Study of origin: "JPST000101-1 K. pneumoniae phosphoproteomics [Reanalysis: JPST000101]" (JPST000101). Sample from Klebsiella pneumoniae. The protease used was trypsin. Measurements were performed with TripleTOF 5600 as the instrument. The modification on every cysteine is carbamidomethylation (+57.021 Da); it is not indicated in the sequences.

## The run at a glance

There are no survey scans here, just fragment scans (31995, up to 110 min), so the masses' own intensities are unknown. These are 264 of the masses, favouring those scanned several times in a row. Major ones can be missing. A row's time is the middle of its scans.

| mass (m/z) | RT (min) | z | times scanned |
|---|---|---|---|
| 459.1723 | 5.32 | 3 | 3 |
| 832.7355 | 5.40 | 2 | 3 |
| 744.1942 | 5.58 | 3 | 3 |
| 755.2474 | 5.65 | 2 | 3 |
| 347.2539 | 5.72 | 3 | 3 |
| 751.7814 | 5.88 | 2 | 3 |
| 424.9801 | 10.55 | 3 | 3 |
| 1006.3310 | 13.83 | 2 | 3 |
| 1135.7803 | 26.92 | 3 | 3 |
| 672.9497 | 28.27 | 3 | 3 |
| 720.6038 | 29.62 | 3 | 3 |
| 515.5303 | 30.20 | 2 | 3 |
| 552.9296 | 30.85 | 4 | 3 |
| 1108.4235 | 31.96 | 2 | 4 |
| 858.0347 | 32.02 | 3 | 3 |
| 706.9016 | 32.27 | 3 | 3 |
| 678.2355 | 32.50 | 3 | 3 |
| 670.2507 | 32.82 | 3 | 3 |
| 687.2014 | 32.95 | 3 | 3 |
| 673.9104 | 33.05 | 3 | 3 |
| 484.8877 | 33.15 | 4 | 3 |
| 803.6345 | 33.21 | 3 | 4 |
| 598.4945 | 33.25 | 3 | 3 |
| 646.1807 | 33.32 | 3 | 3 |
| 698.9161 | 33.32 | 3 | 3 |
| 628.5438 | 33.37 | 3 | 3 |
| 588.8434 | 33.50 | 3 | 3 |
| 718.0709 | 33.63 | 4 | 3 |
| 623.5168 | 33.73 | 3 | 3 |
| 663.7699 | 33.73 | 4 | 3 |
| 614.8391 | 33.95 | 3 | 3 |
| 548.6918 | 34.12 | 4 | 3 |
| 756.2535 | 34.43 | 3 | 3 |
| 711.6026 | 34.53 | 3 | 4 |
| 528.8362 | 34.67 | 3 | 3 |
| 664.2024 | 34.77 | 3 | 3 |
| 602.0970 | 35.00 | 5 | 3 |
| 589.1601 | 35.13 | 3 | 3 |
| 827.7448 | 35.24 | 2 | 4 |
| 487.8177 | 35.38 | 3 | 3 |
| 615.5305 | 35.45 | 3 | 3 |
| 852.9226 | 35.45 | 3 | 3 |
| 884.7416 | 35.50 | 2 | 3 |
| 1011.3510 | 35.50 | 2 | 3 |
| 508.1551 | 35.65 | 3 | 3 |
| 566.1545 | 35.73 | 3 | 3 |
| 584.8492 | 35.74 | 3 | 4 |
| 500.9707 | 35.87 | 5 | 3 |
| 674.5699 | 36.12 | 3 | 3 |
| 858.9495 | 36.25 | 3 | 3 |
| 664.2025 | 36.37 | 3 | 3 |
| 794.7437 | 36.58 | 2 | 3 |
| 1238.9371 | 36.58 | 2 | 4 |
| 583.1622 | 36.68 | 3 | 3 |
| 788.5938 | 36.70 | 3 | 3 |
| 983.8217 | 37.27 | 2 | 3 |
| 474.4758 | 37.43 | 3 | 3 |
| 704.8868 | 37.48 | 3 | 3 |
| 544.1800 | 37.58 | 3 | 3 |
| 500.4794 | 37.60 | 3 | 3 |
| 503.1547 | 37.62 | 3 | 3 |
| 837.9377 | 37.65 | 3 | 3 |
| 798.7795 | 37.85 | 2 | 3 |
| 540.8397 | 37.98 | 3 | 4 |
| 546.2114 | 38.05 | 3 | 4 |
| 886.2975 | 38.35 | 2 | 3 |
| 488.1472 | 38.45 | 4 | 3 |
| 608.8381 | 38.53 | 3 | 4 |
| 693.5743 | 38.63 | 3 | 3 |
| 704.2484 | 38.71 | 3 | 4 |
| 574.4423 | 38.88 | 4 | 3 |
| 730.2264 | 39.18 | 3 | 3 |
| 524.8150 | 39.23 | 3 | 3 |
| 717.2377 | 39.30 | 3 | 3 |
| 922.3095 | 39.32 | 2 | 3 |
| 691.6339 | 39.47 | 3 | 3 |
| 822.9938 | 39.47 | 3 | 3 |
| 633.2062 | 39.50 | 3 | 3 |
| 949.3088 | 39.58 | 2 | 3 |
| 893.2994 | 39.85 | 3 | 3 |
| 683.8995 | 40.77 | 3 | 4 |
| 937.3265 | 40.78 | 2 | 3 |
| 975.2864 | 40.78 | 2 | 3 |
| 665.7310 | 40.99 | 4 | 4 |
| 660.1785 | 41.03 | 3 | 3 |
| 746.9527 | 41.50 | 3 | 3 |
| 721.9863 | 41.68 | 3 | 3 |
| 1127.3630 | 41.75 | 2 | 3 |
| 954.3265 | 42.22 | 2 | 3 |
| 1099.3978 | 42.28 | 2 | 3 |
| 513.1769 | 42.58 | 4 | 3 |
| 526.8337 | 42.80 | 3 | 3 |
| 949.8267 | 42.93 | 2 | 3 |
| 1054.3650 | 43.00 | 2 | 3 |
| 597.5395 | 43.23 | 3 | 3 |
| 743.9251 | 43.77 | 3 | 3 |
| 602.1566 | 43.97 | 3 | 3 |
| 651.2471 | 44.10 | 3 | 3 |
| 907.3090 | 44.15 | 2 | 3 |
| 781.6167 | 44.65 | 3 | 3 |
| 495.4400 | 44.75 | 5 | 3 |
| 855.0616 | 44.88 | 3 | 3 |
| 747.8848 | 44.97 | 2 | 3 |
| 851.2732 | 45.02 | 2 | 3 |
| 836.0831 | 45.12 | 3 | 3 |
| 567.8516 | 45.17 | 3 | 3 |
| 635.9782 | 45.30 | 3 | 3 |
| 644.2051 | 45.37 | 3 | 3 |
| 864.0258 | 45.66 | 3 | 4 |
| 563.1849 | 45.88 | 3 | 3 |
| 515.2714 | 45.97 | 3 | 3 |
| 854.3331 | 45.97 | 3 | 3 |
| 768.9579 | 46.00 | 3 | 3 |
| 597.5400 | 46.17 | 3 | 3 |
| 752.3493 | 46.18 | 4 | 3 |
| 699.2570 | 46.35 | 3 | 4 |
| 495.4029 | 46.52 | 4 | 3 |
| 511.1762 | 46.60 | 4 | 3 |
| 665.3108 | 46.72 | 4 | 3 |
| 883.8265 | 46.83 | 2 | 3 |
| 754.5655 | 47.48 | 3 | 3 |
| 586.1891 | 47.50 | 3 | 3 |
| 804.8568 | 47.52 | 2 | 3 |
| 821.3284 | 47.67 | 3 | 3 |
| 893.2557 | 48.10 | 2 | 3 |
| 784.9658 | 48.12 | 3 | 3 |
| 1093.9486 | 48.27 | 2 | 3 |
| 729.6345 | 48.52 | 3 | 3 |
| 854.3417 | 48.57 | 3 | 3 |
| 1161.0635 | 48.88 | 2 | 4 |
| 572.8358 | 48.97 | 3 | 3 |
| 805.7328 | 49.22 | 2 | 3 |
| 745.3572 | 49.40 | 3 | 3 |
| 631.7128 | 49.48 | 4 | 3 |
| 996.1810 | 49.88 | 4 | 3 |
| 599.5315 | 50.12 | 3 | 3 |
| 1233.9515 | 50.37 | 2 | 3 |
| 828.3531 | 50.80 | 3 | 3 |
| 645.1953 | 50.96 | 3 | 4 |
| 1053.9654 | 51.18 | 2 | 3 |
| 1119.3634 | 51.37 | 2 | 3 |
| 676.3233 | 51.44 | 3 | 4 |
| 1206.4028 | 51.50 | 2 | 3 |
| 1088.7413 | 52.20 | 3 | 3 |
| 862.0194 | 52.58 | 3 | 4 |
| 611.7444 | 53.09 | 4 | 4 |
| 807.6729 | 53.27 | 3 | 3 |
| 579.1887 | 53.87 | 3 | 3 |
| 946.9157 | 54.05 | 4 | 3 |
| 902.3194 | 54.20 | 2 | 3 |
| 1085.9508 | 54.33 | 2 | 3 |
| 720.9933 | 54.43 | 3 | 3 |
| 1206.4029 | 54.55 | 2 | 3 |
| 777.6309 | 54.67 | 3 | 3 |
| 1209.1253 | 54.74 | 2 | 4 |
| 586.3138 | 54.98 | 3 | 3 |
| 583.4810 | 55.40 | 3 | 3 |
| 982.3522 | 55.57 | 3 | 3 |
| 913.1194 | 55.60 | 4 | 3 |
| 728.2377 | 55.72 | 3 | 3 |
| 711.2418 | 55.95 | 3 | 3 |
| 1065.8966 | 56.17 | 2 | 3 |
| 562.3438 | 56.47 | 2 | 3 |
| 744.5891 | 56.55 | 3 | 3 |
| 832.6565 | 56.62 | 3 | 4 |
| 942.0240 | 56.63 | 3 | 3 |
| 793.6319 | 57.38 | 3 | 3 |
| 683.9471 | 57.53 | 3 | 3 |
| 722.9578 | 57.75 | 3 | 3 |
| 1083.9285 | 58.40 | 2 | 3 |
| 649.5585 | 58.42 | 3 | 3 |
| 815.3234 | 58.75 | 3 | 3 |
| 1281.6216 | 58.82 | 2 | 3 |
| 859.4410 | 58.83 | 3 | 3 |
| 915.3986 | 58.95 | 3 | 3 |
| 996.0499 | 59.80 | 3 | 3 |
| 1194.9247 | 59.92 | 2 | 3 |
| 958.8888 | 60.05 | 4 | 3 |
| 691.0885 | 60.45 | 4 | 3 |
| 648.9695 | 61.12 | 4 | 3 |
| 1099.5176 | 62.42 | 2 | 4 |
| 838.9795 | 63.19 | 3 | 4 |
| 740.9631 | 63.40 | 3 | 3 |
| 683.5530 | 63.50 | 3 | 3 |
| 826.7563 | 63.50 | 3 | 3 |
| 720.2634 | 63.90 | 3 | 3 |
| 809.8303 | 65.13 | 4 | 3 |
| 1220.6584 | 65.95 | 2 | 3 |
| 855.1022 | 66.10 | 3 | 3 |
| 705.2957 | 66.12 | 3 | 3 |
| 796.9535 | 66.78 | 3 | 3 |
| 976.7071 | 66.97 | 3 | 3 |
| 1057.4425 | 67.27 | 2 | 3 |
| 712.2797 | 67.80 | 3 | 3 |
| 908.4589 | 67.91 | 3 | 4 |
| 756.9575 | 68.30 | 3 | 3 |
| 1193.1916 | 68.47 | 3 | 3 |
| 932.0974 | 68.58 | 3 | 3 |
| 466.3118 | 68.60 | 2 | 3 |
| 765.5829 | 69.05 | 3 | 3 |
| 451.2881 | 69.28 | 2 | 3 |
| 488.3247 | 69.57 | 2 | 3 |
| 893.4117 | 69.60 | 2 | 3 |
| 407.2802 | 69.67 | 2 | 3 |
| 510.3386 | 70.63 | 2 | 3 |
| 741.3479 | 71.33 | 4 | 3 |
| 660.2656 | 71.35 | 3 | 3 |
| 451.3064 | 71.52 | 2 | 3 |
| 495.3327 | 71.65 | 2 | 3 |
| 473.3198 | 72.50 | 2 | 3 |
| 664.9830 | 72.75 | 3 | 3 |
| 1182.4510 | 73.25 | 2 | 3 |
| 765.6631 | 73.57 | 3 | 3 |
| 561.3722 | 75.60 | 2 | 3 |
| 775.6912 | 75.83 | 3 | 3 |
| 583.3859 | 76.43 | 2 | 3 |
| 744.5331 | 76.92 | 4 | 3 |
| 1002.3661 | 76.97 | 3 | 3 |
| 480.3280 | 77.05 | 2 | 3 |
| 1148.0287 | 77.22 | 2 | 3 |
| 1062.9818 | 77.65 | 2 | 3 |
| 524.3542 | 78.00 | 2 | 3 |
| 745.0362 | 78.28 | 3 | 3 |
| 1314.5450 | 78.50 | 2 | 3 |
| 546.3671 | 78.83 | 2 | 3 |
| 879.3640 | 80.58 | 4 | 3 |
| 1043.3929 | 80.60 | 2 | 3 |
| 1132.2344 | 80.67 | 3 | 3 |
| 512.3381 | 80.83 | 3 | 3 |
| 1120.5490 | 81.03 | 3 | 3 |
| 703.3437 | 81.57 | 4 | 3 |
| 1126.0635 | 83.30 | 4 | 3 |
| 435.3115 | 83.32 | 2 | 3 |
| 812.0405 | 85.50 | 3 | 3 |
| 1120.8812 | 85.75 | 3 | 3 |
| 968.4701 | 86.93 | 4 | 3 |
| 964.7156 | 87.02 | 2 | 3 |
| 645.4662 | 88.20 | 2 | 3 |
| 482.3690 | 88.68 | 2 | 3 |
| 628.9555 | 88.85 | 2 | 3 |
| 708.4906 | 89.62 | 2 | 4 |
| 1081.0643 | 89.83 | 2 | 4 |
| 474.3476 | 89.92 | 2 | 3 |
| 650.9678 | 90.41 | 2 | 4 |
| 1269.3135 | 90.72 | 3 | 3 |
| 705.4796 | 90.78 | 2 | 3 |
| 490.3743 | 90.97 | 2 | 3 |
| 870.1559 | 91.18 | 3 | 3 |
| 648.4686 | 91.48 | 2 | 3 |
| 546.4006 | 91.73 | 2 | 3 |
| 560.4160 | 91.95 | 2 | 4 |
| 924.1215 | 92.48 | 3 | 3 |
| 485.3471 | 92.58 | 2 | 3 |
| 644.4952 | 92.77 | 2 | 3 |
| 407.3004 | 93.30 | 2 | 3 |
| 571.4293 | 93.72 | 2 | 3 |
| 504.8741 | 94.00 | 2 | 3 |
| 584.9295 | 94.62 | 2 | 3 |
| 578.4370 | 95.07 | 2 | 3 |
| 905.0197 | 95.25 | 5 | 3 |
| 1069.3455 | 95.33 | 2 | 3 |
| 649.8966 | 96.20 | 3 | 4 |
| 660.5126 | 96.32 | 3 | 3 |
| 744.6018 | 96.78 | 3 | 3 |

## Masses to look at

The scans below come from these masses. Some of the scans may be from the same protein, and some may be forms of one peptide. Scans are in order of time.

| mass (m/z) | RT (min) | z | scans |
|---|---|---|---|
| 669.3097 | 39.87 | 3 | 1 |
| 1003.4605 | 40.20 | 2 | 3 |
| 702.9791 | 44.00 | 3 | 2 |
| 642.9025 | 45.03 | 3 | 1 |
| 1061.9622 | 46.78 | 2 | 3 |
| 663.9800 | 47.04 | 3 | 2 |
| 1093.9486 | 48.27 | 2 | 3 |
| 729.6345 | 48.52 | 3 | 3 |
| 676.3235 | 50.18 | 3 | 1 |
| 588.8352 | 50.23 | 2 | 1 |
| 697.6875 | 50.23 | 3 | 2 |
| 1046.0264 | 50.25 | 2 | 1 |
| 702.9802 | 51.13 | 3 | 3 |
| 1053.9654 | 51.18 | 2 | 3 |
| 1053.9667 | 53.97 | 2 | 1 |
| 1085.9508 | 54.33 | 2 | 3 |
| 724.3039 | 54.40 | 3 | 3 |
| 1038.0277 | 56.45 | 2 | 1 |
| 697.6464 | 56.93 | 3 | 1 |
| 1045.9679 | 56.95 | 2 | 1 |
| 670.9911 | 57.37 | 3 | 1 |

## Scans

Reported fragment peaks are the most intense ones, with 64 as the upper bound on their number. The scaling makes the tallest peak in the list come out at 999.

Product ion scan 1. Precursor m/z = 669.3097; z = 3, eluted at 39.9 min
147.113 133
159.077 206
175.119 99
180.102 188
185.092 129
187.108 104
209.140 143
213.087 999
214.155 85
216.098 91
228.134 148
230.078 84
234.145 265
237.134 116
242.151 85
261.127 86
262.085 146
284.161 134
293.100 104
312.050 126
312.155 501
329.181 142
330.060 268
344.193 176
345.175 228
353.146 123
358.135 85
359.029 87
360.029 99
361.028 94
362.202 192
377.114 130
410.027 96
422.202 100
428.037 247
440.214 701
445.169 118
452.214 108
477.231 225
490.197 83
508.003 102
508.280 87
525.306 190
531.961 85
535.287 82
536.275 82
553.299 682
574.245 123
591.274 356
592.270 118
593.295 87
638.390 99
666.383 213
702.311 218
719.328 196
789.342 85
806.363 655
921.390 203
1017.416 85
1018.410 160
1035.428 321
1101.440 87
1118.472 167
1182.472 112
Proposed peptide: SAPDVQLLM[Oxidation]NDSQNDQSK 99%
Marked peaks: {"y1 +K": 147.113, "y2 +S": 234.145, "y3 +Q": 362.202, "y4 +D": 477.231, "y5 +N": 591.274, "y6 +Q": 719.328, "y7 +S": 806.363, "y8 +D": 921.390, "y9 +N": 1035.428, "y10 +M[Oxidation]": 1182.472, "b2 +SA": 159.077, "y3-H2O": 344.193, "y3-NH3": 345.175, "y5-NH3": 574.245, "y6-NH3": 702.311, "y7-NH3": 789.342, "y9-H2O": 1017.416, "y9-NH3": 1018.410, "y10-CH4SO": 1118.472, "b4-H2O": 353.146, "b5-H2O": 452.214, "a3": 228.134, "internal PDV": 312.155, "internal QND": 358.135, "internal M[Oxidation]ND": 377.114, "internal PDVQ": 440.214, "internal NDSQ": 445.169, "internal LM[Oxidation]ND": 490.197, "internal PDVQL": 553.299, "internal PDVQLL": 666.383}

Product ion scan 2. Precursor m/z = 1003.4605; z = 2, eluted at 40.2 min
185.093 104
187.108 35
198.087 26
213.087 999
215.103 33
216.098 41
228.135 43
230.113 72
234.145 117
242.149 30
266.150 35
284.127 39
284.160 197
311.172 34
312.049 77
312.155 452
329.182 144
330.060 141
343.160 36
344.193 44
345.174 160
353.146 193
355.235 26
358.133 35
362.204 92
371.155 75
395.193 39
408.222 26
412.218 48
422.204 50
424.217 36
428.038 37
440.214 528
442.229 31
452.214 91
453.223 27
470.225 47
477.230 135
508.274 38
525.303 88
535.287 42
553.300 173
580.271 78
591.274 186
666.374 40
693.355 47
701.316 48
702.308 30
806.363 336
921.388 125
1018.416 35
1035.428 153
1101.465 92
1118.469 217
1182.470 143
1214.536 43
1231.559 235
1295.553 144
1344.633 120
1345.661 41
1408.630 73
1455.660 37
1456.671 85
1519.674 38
Same neutral mass as scan 1, at another charge and at about the same time. Shared peaks include scan 1's y2, y3, y4, y5, y7, y8, y9 and y10.
Proposed peptide: SAPDVQLLM[Oxidation]NDSQNDQSK 99%
Marked peaks: {"y2 +SK": 234.145, "y3 +Q": 362.204, "y4 +D": 477.230, "y5 +N": 591.274, "y7 +SQ": 806.363, "y8 +D": 921.388, "y9 +N": 1035.428, "y10 +M[Oxidation]": 1182.470, "y11 +L": 1295.553, "y12 +L": 1408.630, "b4": 371.155, "b5 +V": 470.225, "y3-H2O": 344.193, "y3-NH3": 345.174, "y6-H2O": 701.316, "y6-NH3": 702.308, "y9-NH3": 1018.416, "y10-CH4SO": 1118.469, "y11-CH4SO": 1231.559, "y12-CH4SO": 1344.633, "y13-NH3": 1519.674, "b4-H2O": 353.146, "b5-H2O": 452.214, "b6-H2O": 580.271, "b7-H2O": 693.355, "a3": 228.135, "a4": 343.160, "a5": 442.229, "internal PDV": 312.155, "internal QLL": 355.235, "internal QND": 358.133, "internal PDVQ": 440.214, "internal PDVQL": 553.300}

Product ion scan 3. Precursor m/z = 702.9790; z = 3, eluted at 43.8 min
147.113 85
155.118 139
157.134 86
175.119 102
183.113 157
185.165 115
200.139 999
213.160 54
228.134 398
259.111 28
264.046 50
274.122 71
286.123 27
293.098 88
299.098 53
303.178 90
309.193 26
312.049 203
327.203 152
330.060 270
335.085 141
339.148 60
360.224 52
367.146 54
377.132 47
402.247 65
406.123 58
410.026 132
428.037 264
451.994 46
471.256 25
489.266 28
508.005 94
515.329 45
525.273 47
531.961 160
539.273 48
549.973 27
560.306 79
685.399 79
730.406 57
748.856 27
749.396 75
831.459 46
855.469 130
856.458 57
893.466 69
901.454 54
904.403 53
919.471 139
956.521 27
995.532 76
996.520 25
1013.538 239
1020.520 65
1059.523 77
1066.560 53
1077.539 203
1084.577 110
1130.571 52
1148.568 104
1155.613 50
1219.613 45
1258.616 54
Proposed peptide: NIVLCCAAGMS[Phospho]TSM[Oxidation]LVQR 45%; NIVLCCAAGMST[Phospho]SM[Oxidation]LVQR 40%
Too few site-determining ions to place the modification firmly.
Marked peaks under the best match: {"y1 +R": 175.119, "y2 +Q": 303.178, "y3 +V": 402.247, "y4 +L": 515.329, "y6 +SM[Oxidation]": 749.396, "b2 +NI": 228.134, "b3 +V": 327.203, "y6-CH4SO": 685.399, "y8-H3PO4": 919.471, "b3-H2O": 309.193, "a2": 200.139}

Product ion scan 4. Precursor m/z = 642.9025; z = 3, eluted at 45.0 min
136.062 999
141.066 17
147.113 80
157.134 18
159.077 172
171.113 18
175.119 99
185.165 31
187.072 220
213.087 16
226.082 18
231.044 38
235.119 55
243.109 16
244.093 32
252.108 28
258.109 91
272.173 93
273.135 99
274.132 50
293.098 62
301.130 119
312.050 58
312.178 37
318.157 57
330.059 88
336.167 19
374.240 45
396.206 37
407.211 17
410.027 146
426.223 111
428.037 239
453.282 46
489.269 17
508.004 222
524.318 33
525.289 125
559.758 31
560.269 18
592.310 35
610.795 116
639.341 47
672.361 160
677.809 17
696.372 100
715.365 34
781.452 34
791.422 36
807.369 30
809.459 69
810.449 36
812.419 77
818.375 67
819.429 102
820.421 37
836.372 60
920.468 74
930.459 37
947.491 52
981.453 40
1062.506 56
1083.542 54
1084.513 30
Proposed peptide: unknown

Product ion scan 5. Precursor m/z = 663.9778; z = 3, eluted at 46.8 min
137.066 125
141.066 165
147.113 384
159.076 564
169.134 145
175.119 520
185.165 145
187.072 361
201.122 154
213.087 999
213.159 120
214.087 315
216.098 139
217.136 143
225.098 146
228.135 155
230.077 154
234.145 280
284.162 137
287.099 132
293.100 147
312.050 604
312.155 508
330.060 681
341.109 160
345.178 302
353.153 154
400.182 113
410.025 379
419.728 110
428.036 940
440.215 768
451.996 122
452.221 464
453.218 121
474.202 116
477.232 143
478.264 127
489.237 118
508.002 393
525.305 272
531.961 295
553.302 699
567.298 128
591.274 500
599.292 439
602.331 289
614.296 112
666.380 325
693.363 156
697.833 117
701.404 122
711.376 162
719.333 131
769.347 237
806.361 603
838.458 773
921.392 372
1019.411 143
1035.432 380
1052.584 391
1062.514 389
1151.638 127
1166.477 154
Compared with scan 2, this peptide measures about 15.99 Da lighter. Shared peaks include that scan's y2, y4, y5, y7, y8 and y9. Moved by the same mass: that scan's y10 to 1166.477.
Proposed peptide: SAPDVQLLMNDSQNDQSK 99%
Marked peaks: {"y1 +K": 147.113, "y2 +S": 234.145, "y4 +DQ": 477.232, "y5 +N": 591.274, "y6 +Q": 719.333, "y7 +S": 806.361, "y8 +D": 921.392, "y9 +N": 1035.432, "y10 +M": 1166.477, "b2 +SA": 159.076, "b7": 711.376, "y3-NH3": 345.178, "b2-H2O": 141.066, "b7-H2O": 693.363, "a3": 228.135, "internal PDV": 312.155, "internal PDVQ": 440.215, "internal LMND": 474.202, "internal PDVQL": 553.302, "internal PDVQLL": 666.380}

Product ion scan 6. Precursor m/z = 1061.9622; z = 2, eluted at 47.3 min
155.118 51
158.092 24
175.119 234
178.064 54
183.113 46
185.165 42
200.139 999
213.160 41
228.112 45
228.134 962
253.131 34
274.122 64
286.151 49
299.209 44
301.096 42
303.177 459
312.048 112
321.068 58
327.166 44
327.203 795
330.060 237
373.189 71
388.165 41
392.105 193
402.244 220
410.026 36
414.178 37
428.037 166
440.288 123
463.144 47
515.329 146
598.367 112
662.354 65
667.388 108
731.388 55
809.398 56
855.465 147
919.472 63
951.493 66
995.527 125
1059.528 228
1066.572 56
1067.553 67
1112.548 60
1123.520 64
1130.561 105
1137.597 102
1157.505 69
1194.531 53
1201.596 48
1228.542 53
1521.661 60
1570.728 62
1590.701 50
Proposed peptide: NIVLCCAAGM[Oxidation]STS[Phospho]M[Oxidation]LVQR 75%; NIVLCCAAGM[Oxidation]S[Phospho]TSM[Oxidation]LVQR 15%; NIVLCCAAGM[Oxidation]ST[Phospho]SM[Oxidation]LVQR 10%
Too few site-determining ions to place the modification firmly.
Marked peaks under the best match: {"y1 +R": 175.119, "y2 +Q": 303.177, "y3 +V": 402.244, "y4 +L": 515.329, "b2 +NI": 228.134, "b3 +V": 327.203, "b4 +L": 440.288, "y1-NH3": 158.092, "y2-NH3": 286.151, "y5-CH4SO": 598.367, "y6-H3PO4": 731.388, "y8-H3PO4": 919.472, "y10-H3PO4": 1123.520, "y10-CH4SO": 1157.505, "y11-CH4SO": 1228.542, "a2": 200.139, "a3": 299.209, "internal IV-CO": 185.165, "internal IV": 213.160, "internal LC": 274.122, "internal CC": 321.068, "internal VLC": 373.189, "internal CCA": 392.105, "internal CCAA": 463.144}

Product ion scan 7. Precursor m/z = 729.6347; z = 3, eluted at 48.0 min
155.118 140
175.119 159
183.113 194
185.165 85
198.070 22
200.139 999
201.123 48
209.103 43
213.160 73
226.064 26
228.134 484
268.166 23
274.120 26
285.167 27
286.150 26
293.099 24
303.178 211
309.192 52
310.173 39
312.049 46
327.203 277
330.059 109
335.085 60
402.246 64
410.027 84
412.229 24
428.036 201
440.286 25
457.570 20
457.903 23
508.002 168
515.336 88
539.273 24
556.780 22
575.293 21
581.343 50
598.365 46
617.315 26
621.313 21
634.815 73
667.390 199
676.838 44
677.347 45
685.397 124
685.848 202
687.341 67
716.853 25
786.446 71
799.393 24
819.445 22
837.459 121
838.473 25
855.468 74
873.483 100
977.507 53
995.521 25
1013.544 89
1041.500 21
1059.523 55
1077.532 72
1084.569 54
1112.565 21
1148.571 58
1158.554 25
Proposed peptide: NIVLCCAAGM[Oxidation]S[Phospho]TS[Phospho]MLVQR 30%; NIVLCCAAGM[Oxidation]ST[Phospho]S[Phospho]MLVQR 20%; NIVLCCAAGM[Oxidation]S[Phospho]T[Phospho]SMLVQR 15%; NIVLCCAAGMS[Phospho]T[Phospho]SM[Oxidation]LVQR 15%
Too few site-determining ions to place the modification firmly.
Marked peaks under the best match: {"y1 +R": 175.119, "y2 +Q": 303.178, "y3 +V": 402.246, "b2 +NI": 228.134, "b3 +V": 327.203, "b4 +L": 440.286, "y2-H2O": 285.167, "y2-NH3": 286.150, "b3-H2O": 309.192, "b3-NH3": 310.173, "a2": 200.139, "internal IV-CO": 185.165, "internal IV": 213.160, "internal LC": 274.120}

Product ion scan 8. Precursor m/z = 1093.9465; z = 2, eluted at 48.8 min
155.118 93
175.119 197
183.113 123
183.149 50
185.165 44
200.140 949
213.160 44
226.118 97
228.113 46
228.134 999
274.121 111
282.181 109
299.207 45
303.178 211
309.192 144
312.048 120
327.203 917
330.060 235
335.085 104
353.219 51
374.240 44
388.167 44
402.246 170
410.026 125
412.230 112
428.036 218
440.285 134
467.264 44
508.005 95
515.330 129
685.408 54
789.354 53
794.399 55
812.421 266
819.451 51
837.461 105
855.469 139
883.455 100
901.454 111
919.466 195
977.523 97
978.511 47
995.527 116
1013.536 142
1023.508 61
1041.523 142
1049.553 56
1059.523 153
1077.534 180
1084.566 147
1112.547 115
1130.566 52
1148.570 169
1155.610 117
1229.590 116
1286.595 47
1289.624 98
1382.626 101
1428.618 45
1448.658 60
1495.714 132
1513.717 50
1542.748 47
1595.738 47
Proposed peptide: NIVLCCAAGM[Oxidation]S[Phospho]T[Phospho]SMLVQR 40%; NIVLCCAAGMS[Phospho]TS[Phospho]M[Oxidation]LVQR 20%; NIVLCCAAGMS[Phospho]T[Phospho]SM[Oxidation]LVQR 15%; NIVLCCAAGMST[Phospho]S[Phospho]M[Oxidation]LVQR 10%
Too few site-determining ions to place the modification firmly.
Marked peaks under the best match: {"y1 +R": 175.119, "y2 +Q": 303.178, "y3 +V": 402.246, "y4 +L": 515.330, "b2 +NI": 228.134, "b3 +V": 327.203, "b4 +L": 440.285, "b3-H2O": 309.192, "a2": 200.140, "a3": 299.207, "internal IV-CO": 185.165, "internal IV": 213.160, "internal LC": 274.121}

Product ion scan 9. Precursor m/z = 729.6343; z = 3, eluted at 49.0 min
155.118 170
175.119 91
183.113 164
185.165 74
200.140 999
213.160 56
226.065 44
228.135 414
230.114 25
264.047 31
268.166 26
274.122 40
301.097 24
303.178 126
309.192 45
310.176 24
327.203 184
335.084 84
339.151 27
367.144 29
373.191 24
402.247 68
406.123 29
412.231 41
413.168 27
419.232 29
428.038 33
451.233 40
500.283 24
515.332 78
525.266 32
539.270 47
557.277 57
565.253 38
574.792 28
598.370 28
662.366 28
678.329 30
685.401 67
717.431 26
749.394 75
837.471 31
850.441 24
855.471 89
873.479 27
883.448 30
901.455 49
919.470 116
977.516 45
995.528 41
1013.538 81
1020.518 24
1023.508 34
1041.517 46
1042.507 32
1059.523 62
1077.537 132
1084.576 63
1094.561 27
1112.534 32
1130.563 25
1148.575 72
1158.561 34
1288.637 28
Proposed peptide: NIVLCCAAGMS[Phospho]T[Phospho]SM[Oxidation]LVQR 80%; NIVLCCAAGMS[Phospho]TS[Phospho]M[Oxidation]LVQR 10%
Too few site-determining ions to place the modification firmly.
Marked peaks under the best match: {"y1 +R": 175.119, "y2 +Q": 303.178, "y3 +V": 402.247, "y4 +L": 515.332, "y5 +M[Oxidation]": 662.366, "y6 +S": 749.394, "b2 +NI": 228.135, "b3 +V": 327.203, "y5-CH4SO": 598.370, "y6-CH4SO": 685.401, "b3-H2O": 309.192, "b3-NH3": 310.176, "a2": 200.140, "internal IV-CO": 185.165, "internal IV": 213.160, "internal LC": 274.122, "internal VLC": 373.191}

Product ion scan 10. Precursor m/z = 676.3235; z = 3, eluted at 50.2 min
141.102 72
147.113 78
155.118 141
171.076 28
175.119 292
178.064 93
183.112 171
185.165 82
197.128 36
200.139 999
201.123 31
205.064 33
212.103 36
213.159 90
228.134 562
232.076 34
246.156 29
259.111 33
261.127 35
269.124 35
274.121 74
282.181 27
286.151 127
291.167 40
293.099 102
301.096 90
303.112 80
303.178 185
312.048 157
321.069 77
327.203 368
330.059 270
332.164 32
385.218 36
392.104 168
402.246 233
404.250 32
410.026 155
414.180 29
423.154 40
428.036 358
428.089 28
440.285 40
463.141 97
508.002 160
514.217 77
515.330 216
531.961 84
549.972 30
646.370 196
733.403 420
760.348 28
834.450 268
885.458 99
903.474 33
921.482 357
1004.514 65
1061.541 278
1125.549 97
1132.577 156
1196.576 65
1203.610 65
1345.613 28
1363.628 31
Proposed peptide: NIVLCCAAGM[Oxidation]STSMLVQR 99%
Marked peaks: {"y1 +R": 175.119, "y2 +Q": 303.178, "y3 +V": 402.246, "y4 +L": 515.330, "y5 +M": 646.370, "y6 +S": 733.403, "y7 +T": 834.450, "y8 +S": 921.482, "y10 +GM[Oxidation]": 1125.549, "y11 +A": 1196.576, "b2 +NI": 228.134, "b3 +V": 327.203, "b4 +L": 440.285, "b6 +CC": 760.348, "y2-NH3": 286.151, "y3-NH3": 385.218, "y8-H2O": 903.474, "y9-CH4SO": 1004.514, "y10-CH4SO": 1061.541, "y11-CH4SO": 1132.577, "y12-CH4SO": 1203.610, "a2": 200.139, "internal IV-CO": 185.165, "internal GM[Oxidation]": 205.064, "internal IV": 213.159, "internal CA": 232.076, "internal LC": 274.121, "internal CAA": 303.112, "internal CC": 321.069, "internal SML": 332.164, "internal CCA": 392.104, "internal M[Oxidation]STS": 423.154, "internal CCAA": 463.141}

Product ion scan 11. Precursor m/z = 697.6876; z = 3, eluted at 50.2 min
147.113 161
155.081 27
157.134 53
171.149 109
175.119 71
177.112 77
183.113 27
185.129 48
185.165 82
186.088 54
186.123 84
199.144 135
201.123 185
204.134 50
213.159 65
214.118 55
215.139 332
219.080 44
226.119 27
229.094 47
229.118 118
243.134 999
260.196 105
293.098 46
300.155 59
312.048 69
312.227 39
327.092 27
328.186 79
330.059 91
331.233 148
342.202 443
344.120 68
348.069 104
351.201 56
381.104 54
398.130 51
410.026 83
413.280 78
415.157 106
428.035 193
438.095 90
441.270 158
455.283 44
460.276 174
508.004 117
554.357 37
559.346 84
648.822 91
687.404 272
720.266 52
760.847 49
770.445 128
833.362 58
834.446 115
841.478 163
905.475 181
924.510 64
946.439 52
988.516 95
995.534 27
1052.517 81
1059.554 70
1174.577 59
Proposed peptide: IEVVIANNDAM[Oxidation]AM[Oxidation]GAVEALK 99%
Marked peaks: {"y1 +K": 147.113, "y2 +L": 260.196, "y3 +A": 331.233, "y4 +E": 460.276, "y5 +V": 559.346, "y7 +GA": 687.404, "y8 +M[Oxidation]": 834.446, "y9 +A": 905.475, "y10 +M[Oxidation]": 1052.517, "b2 +IE": 243.134, "b3 +V": 342.202, "b4 +V": 441.270, "b5 +I": 554.357, "y8-CH4SO": 770.445, "y9-CH4SO": 841.478, "y10-CH4SO": 988.516, "y11-CH4SO": 1059.554, "y12-CH4SO": 1174.577, "a2": 215.139, "internal IA-CO": 157.134, "internal VV-CO": 171.149, "internal IA": 185.129, "internal VI-CO": 185.165, "internal AN": 186.088, "internal VV": 199.144, "internal EV-CO": 201.123, "internal VI": 213.159, "internal AM[Oxidation]": 219.080, "internal NN": 229.094, "internal EV": 229.118, "internal AVE": 300.155, "internal VVI": 312.227, "internal EVV": 328.186, "internal NND": 344.120, "internal ANND": 415.157}

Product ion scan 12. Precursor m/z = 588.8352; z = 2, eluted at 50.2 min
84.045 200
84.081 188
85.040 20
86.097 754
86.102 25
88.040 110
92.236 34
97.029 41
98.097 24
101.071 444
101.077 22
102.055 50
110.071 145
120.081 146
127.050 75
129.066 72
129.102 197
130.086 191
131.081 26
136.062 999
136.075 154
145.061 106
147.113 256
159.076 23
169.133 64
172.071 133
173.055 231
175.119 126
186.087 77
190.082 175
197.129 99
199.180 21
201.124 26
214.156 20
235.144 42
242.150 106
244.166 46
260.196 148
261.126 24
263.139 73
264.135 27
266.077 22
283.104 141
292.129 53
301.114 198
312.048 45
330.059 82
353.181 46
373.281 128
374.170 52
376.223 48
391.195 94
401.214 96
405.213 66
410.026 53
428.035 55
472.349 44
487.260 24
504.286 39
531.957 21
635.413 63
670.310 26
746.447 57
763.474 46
Proposed peptide: DGQIQYVLLK 99%
Marked peaks: {"y1 +K": 147.113, "y2 +L": 260.196, "y3 +L": 373.281, "y4 +V": 472.349, "y5 +Y": 635.413, "y6 +Q": 763.474, "b2 +DG": 173.055, "b3 +Q": 301.114, "y1-H2O": 129.102, "y1-NH3": 130.086, "y6-NH3": 746.447, "b3-H2O": 283.104, "a1": 88.040, "a2": 145.061, "internal YVL": 376.223, "internal QYV": 391.195, "internal IQY": 405.213, "immonium Q-NH3": 84.045, "immonium K-NH3": 84.081, "immonium L/I": 86.097, "immonium Q": 101.071, "immonium Y": 136.075}

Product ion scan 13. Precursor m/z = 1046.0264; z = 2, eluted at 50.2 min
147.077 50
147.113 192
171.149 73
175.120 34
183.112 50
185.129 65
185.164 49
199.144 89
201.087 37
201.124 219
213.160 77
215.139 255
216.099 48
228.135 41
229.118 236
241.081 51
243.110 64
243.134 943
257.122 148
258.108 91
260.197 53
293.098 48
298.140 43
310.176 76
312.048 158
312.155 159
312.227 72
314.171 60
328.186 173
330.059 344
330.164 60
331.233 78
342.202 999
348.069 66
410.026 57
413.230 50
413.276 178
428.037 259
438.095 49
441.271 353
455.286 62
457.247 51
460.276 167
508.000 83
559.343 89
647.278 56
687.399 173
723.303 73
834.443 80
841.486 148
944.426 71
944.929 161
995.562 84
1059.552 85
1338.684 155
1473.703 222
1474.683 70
The same neutral mass as scan 11, at another charge and at about the same time. Shared peaks include that scan's b4, y1, y2, y3, y4, y5, y7 and y8.
Proposed peptide: IEVVIANNDAM[Oxidation]AM[Oxidation]GAVEALK 99%
Marked peaks: {"y1 +K": 147.113, "y2 +L": 260.197, "y3 +A": 331.233, "y4 +E": 460.276, "y5 +V": 559.343, "y7 +GA": 687.399, "y8 +M[Oxidation]": 834.443, "b2 +IE": 243.134, "b3 +V": 342.202, "b4 +V": 441.271, "y11-CH4SO": 1059.552, "y15-CH4SO": 1473.703, "a2": 215.139, "a4": 413.276, "internal VV-CO": 171.149, "internal IA": 185.129, "internal VI-CO": 185.164, "internal VV": 199.144, "internal EA": 201.087, "internal EV-CO": 201.124, "internal VI": 213.160, "internal GAV": 228.135, "internal EV": 229.118, "internal EVV-H2O": 310.176, "internal VVI": 312.227, "internal EAL": 314.171, "internal EVV": 328.186}

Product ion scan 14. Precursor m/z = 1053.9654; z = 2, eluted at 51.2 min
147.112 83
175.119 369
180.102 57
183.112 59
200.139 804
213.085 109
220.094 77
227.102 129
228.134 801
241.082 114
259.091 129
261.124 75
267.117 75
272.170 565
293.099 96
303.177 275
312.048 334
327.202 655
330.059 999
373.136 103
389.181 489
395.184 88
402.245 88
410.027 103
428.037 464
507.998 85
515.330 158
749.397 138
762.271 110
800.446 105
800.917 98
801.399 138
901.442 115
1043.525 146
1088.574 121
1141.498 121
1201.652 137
Proposed peptide: NIVLCCAAGMS[Phospho]TSM[Oxidation]LVQR 45%; NIVLCCAAGMST[Phospho]SM[Oxidation]LVQR 35%; NIVLCCAAGM[Oxidation]S[Phospho]TSMLVQR 5%
Too few site-determining ions to place the modification firmly.
Marked peaks under the best match: {"y1 +R": 175.119, "y2 +Q": 303.177, "y3 +V": 402.245, "y4 +L": 515.330, "y6 +SM[Oxidation]": 749.397, "b2 +NI": 228.134, "b3 +V": 327.202, "y10-CH4SO": 1141.498, "a2": 200.139}

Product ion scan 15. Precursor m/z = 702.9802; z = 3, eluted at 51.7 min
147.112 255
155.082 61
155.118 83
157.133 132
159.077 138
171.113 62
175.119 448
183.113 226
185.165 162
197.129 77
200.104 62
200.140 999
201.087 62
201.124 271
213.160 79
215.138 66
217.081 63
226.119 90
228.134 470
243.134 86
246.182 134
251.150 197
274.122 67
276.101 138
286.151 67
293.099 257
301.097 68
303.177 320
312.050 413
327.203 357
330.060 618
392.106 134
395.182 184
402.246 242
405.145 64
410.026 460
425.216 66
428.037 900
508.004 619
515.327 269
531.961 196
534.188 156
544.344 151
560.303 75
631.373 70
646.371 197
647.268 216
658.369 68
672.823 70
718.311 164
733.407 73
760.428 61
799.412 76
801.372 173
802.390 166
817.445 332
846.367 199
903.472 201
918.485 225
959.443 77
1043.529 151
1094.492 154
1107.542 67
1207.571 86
Compared with scan 10, the neutral mass is about 79.97 Da heavier. Recurring here: that scan's b2, b3, y1, y2, y3, y4, y5 and y6.
Proposed peptide: NIVLCCAAGM[Oxidation]S[Phospho]TSMLVQR 60%; NIVLCCAAGM[Oxidation]ST[Phospho]SMLVQR 35%
Too few site-determining ions to place the modification firmly.
Marked peaks under the best match: {"y1 +R": 175.119, "y2 +Q": 303.177, "y3 +V": 402.246, "y4 +L": 515.327, "y5 +M": 646.371, "y6 +S": 733.407, "b2 +NI": 228.134, "b3 +V": 327.203, "b9": 959.443, "y2-NH3": 286.151, "y8-H3PO4": 903.472, "a2": 200.140, "internal AAG": 200.104, "internal CCA": 392.106}
Probable co-eluting peptide: M[Oxidation]QEEIAQLEVTGESGAGLVK, 3+, precursor 702.35. Ions: y1 147.112, y2 246.182, b2 276.101, b3 405.145, b4 534.188, y6 544.344, y7 631.373, b5 647.268, b6 718.311, y9 817.445, b7 846.367, y10 918.485

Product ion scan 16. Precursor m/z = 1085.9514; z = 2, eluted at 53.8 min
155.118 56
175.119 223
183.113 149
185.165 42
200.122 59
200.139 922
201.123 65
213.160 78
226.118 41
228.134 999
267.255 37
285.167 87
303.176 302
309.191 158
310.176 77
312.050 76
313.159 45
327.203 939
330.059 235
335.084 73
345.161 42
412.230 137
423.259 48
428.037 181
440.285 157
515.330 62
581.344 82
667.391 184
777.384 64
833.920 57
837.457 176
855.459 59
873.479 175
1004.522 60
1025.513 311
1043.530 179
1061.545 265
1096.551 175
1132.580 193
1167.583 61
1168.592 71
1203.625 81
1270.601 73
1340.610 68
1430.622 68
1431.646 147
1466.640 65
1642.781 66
Proposed peptide: NIVLCCAAGMS[Phospho]TS[Phospho]MLVQR 40%; NIVLCCAAGMS[Phospho]T[Phospho]SMLVQR 25%; NIVLCCAAGMST[Phospho]S[Phospho]MLVQR 20%
Too few site-determining ions to place the modification firmly.
Marked peaks under the best match: {"y1 +R": 175.119, "y2 +Q": 303.176, "y4 +LV": 515.330, "b2 +NI": 228.134, "b3 +V": 327.203, "b4 +L": 440.285, "y2-H2O": 285.167, "b3-H2O": 309.191, "b3-NH3": 310.176, "b4-NH3": 423.259, "a2": 200.139, "internal IV-CO": 185.165, "internal IV": 213.160}

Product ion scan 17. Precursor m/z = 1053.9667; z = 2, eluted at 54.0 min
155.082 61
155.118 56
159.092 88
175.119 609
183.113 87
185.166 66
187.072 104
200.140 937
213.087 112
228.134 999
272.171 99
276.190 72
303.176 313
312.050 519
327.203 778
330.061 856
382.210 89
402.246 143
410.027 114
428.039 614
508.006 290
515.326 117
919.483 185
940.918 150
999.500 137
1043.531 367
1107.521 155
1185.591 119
Proposed peptide: NIVLCCAAGM[Oxidation]STS[Phospho]MLVQR 35%; NIVLCCAAGM[Oxidation]S[Phospho]TSMLVQR 25%; NIVLCCAAGM[Oxidation]ST[Phospho]SMLVQR 15%; NIVLCCAAGMS[Phospho]TSM[Oxidation]LVQR 15%
Too few site-determining ions to place the modification firmly.
Marked peaks under the best match: {"y1 +R": 175.119, "y2 +Q": 303.176, "y3 +V": 402.246, "y4 +L": 515.326, "b2 +NI": 228.134, "b3 +V": 327.203, "y10-H3PO4": 1107.521, "a2": 200.140}

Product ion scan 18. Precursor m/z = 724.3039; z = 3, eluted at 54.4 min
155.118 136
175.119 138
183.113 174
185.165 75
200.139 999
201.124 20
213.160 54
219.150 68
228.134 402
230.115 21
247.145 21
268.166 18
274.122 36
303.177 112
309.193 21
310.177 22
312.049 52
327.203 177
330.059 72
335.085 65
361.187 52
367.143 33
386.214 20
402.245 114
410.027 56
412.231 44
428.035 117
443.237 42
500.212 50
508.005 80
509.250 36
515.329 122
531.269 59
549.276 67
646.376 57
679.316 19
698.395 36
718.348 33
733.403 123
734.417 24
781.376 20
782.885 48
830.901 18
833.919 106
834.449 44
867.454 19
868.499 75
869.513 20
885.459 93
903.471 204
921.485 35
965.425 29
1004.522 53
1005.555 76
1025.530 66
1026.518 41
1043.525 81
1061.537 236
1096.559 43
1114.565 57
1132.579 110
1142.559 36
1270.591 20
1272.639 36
Against scan 10, this peptide measures about 143.94 Da heavier. Recurring here: that scan's b2, b3, y1, y2, y3, y4, y5 and y6.
Proposed peptide: NIVLCCAAGMS[Phospho]T[Phospho]SMLVQR 85%
Marked peaks: {"y1 +R": 175.119, "y2 +Q": 303.177, "y3 +V": 402.245, "y4 +L": 515.329, "y5 +M": 646.376, "y6 +S": 733.403, "b2 +NI": 228.134, "b3 +V": 327.203, "b3-H2O": 309.193, "b3-NH3": 310.177, "a2": 200.139, "internal IV-CO": 185.165, "internal IV": 213.160, "internal LC": 274.122}

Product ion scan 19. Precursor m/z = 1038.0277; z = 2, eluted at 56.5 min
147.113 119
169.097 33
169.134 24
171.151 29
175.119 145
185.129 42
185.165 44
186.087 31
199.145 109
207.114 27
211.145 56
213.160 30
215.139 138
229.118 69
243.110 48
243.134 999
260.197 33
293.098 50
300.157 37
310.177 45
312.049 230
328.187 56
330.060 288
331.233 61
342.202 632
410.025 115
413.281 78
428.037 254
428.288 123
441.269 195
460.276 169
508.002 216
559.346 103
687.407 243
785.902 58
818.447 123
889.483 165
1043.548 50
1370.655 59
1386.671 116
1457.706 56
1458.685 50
Against scan 13, this peptide measures about 16.00 Da lighter. Recurring here: scan 13's b3, b4, y1, y2, y3, y4, y5 and y7. Moved by the same mass: scan 13's y8 to 818.447.
Proposed peptide: IEVVIANNDAM[Oxidation]AMGAVEALK 99%
Marked peaks: {"y1 +K": 147.113, "y2 +L": 260.197, "y3 +A": 331.233, "y4 +E": 460.276, "y5 +V": 559.346, "y7 +GA": 687.407, "y8 +M": 818.447, "y9 +A": 889.483, "b2 +IE": 243.134, "b3 +V": 342.202, "b4 +V": 441.269, "y14-CH4SO": 1386.671, "y15-CH4SO": 1457.706, "b13-H2O": 1370.655, "a2": 215.139, "internal VV-CO": 171.151, "internal IA": 185.129, "internal VI-CO": 185.165, "internal AN": 186.087, "internal VV": 199.145, "internal VI": 213.160, "internal EV": 229.118, "internal AVE": 300.157, "internal EVV-H2O": 310.177, "internal EVV": 328.187}

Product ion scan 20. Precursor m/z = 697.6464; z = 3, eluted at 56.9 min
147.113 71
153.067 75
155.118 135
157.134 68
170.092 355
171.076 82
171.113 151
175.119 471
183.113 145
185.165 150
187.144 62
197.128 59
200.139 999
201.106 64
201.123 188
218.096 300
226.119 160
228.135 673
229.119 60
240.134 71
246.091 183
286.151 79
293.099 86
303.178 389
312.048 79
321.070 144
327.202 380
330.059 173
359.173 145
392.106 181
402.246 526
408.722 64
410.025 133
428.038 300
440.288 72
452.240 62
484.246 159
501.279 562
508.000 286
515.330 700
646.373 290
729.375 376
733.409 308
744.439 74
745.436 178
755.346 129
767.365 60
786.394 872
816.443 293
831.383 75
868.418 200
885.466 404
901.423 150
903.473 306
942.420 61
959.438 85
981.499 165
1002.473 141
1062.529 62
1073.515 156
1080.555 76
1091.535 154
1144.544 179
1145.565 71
Against scan 18, the neutral mass is about 79.97 Da lighter. Recurring here: scan 18's b2, b3, y1, y2, y3, y4, y5 and y6.
Proposed peptide: NIVLCCAAGMST[Phospho]SMLVQR 90%; NIVLCCAAGMS[Phospho]TSMLVQR 5%
Too few site-determining ions to place the modification firmly.
Marked peaks under the best match: {"y1 +R": 175.119, "y2 +Q": 303.178, "y3 +V": 402.246, "y4 +L": 515.330, "y5 +M": 646.373, "y6 +S": 733.409, "b2 +NI": 228.135, "b3 +V": 327.202, "b4 +L": 440.288, "b7 +CCA": 831.383, "b9 +AG": 959.438, "y2-NH3": 286.151, "y7-H3PO4": 816.443, "y7-H3PO4++": 408.722, "y8-H3PO4": 903.473, "y8-H3PO4++": 452.240, "y10-H3PO4": 1091.535, "b9-NH3": 942.420, "a2": 200.139, "internal CC": 321.070, "internal CCA": 392.106}

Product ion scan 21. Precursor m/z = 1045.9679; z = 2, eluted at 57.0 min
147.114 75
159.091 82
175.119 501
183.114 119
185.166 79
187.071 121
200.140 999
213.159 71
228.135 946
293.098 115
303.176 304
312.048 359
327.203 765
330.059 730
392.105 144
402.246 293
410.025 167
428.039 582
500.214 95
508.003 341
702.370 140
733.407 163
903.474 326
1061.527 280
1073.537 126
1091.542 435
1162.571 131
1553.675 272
Proposed peptide: NIVLCCAAGMS[Phospho]TSMLVQR 50%; NIVLCCAAGMST[Phospho]SMLVQR 45%; NIVLCCAAGMSTS[Phospho]MLVQR 5%
Too few site-determining ions to place the modification firmly.
Marked peaks under the best match: {"y1 +R": 175.119, "y2 +Q": 303.176, "y3 +V": 402.246, "y6 +SML": 733.407, "b2 +NI": 228.135, "b3 +V": 327.203, "y8-H3PO4": 903.474, "y10-H3PO4": 1091.542, "y11-H3PO4": 1162.571, "y14-H3PO4": 1553.675, "a2": 200.140, "internal IV-CO": 185.166, "internal IV": 213.159, "internal CCA": 392.105}

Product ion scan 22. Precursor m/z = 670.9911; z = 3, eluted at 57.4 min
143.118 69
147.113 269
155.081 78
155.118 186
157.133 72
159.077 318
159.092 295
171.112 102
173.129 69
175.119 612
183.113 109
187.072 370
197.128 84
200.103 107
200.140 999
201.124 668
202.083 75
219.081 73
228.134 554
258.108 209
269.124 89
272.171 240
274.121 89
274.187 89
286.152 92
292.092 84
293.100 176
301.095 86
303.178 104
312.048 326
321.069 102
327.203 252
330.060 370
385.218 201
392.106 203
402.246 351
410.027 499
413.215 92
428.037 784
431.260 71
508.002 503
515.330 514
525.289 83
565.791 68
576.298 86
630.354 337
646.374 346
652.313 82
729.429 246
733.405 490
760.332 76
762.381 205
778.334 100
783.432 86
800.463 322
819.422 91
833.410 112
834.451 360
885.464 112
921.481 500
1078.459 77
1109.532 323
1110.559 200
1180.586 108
Compared with scan 10, the neutral mass is about 16.00 Da lighter. Recurring here: that scan's y1, y2, y3, y4, y5, y6, y7 and y8. Shifted by that mass: scan 10's y11 to 1180.586.
Proposed peptide: NIVLCCAAGMSTSMLVQR 99%
Marked peaks: {"y1 +R": 175.119, "y2 +Q": 303.178, "y3 +V": 402.246, "y4 +L": 515.330, "y5 +M": 646.374, "y6 +S": 733.405, "y7 +T": 834.451, "y8 +S": 921.481, "y11 +AGM": 1180.586, "b2 +NI": 228.134, "b3 +V": 327.203, "y2-NH3": 286.152, "y3-NH3": 385.218, "a2": 200.140, "internal AAG": 200.103, "internal CCA": 392.106}

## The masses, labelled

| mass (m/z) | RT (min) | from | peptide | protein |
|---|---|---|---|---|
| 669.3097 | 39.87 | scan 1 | SAPDVQLLM[Oxidation]NDSQNDQSK | D-galactose/methyl-galactoside binding periplasmic protein MglB (A0A2X3II17) |
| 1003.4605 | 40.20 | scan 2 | SAPDVQLLM[Oxidation]NDSQNDQSK | D-galactose/methyl-galactoside binding periplasmic protein MglB (A0A2X3II17) |
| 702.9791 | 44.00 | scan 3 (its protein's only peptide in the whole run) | NIVLCCAAGMS[Phospho]TSM[Oxidation]LVQR (site uncertain) | PTS system lactose/cellobiose-specific transporter subunit IIB (A0A2X3DAF4) (rests on one peptide) |
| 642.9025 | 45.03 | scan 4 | unassigned | - |
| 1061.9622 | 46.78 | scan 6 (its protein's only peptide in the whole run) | NIVLCCAAGM[Oxidation]STS[Phospho]M[Oxidation]LVQR (site uncertain) | PTS system lactose/cellobiose-specific transporter subunit IIB (A0A2X3DAF4) (rests on one peptide) |
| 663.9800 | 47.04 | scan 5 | SAPDVQLLMNDSQNDQSK | D-galactose/methyl-galactoside binding periplasmic protein MglB (A0A2X3II17) |
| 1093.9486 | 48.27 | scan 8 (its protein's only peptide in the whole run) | NIVLCCAAGM[Oxidation]S[Phospho]T[Phospho]SMLVQR (site uncertain) | PTS system lactose/cellobiose-specific transporter subunit IIB (A0A2X3DAF4) (rests on one peptide) |
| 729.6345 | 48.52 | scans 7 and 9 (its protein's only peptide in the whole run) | NIVLCCAAGMS[Phospho]T[Phospho]SM[Oxidation]LVQR (site uncertain) | PTS system lactose/cellobiose-specific transporter subunit IIB (A0A2X3DAF4) (rests on one peptide) |
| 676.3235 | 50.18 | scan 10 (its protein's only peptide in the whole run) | NIVLCCAAGM[Oxidation]STSMLVQR | PTS system lactose/cellobiose-specific transporter subunit IIB (A0A2X3DAF4) (rests on one peptide) |
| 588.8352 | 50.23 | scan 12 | DGQIQYVLLK | D-galactose/methyl-galactoside binding periplasmic protein MglB (A0A2X3II17) |
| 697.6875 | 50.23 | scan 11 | IEVVIANNDAM[Oxidation]AM[Oxidation]GAVEALK | D-galactose/methyl-galactoside binding periplasmic protein MglB (A0A2X3II17) |
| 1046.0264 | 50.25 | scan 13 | IEVVIANNDAM[Oxidation]AM[Oxidation]GAVEALK | D-galactose/methyl-galactoside binding periplasmic protein MglB (A0A2X3II17) |
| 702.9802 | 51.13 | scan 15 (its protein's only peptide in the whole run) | NIVLCCAAGM[Oxidation]S[Phospho]TSMLVQR (site uncertain) | PTS system lactose/cellobiose-specific transporter subunit IIB (A0A2X3DAF4) (rests on one peptide) |
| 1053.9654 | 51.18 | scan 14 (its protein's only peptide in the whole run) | NIVLCCAAGMS[Phospho]TSM[Oxidation]LVQR (site uncertain) | PTS system lactose/cellobiose-specific transporter subunit IIB (A0A2X3DAF4) (rests on one peptide) |
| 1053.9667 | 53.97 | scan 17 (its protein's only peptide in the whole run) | NIVLCCAAGM[Oxidation]STS[Phospho]MLVQR (site uncertain) | PTS system lactose/cellobiose-specific transporter subunit IIB (A0A2X3DAF4) (rests on one peptide) |
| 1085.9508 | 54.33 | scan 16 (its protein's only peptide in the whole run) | NIVLCCAAGMS[Phospho]TS[Phospho]MLVQR (site uncertain) | PTS system lactose/cellobiose-specific transporter subunit IIB (A0A2X3DAF4) (rests on one peptide) |
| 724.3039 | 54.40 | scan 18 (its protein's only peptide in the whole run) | NIVLCCAAGMS[Phospho]T[Phospho]SMLVQR | PTS system lactose/cellobiose-specific transporter subunit IIB (A0A2X3DAF4) (rests on one peptide) |
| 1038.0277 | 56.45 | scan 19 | IEVVIANNDAM[Oxidation]AMGAVEALK | D-galactose/methyl-galactoside binding periplasmic protein MglB (A0A2X3II17) |
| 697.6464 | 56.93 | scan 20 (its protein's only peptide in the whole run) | NIVLCCAAGMST[Phospho]SMLVQR (site uncertain) | PTS system lactose/cellobiose-specific transporter subunit IIB (A0A2X3DAF4) (rests on one peptide) |
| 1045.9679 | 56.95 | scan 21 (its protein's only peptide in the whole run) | NIVLCCAAGMS[Phospho]TSMLVQR (site uncertain) | PTS system lactose/cellobiose-specific transporter subunit IIB (A0A2X3DAF4) (rests on one peptide) |
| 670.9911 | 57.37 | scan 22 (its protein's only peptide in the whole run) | NIVLCCAAGMSTSMLVQR | PTS system lactose/cellobiose-specific transporter subunit IIB (A0A2X3DAF4) (rests on one peptide) |

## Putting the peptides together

- Scans 1, 2, 5, 11, 12, 13 and 19: 3 peptides of D-galactose/methyl-galactoside binding periplasmic protein MglB (mglB_3, A0A2X3II17). These scans cover residues 53-70, 161-170 and 227-246 of its 332 residues.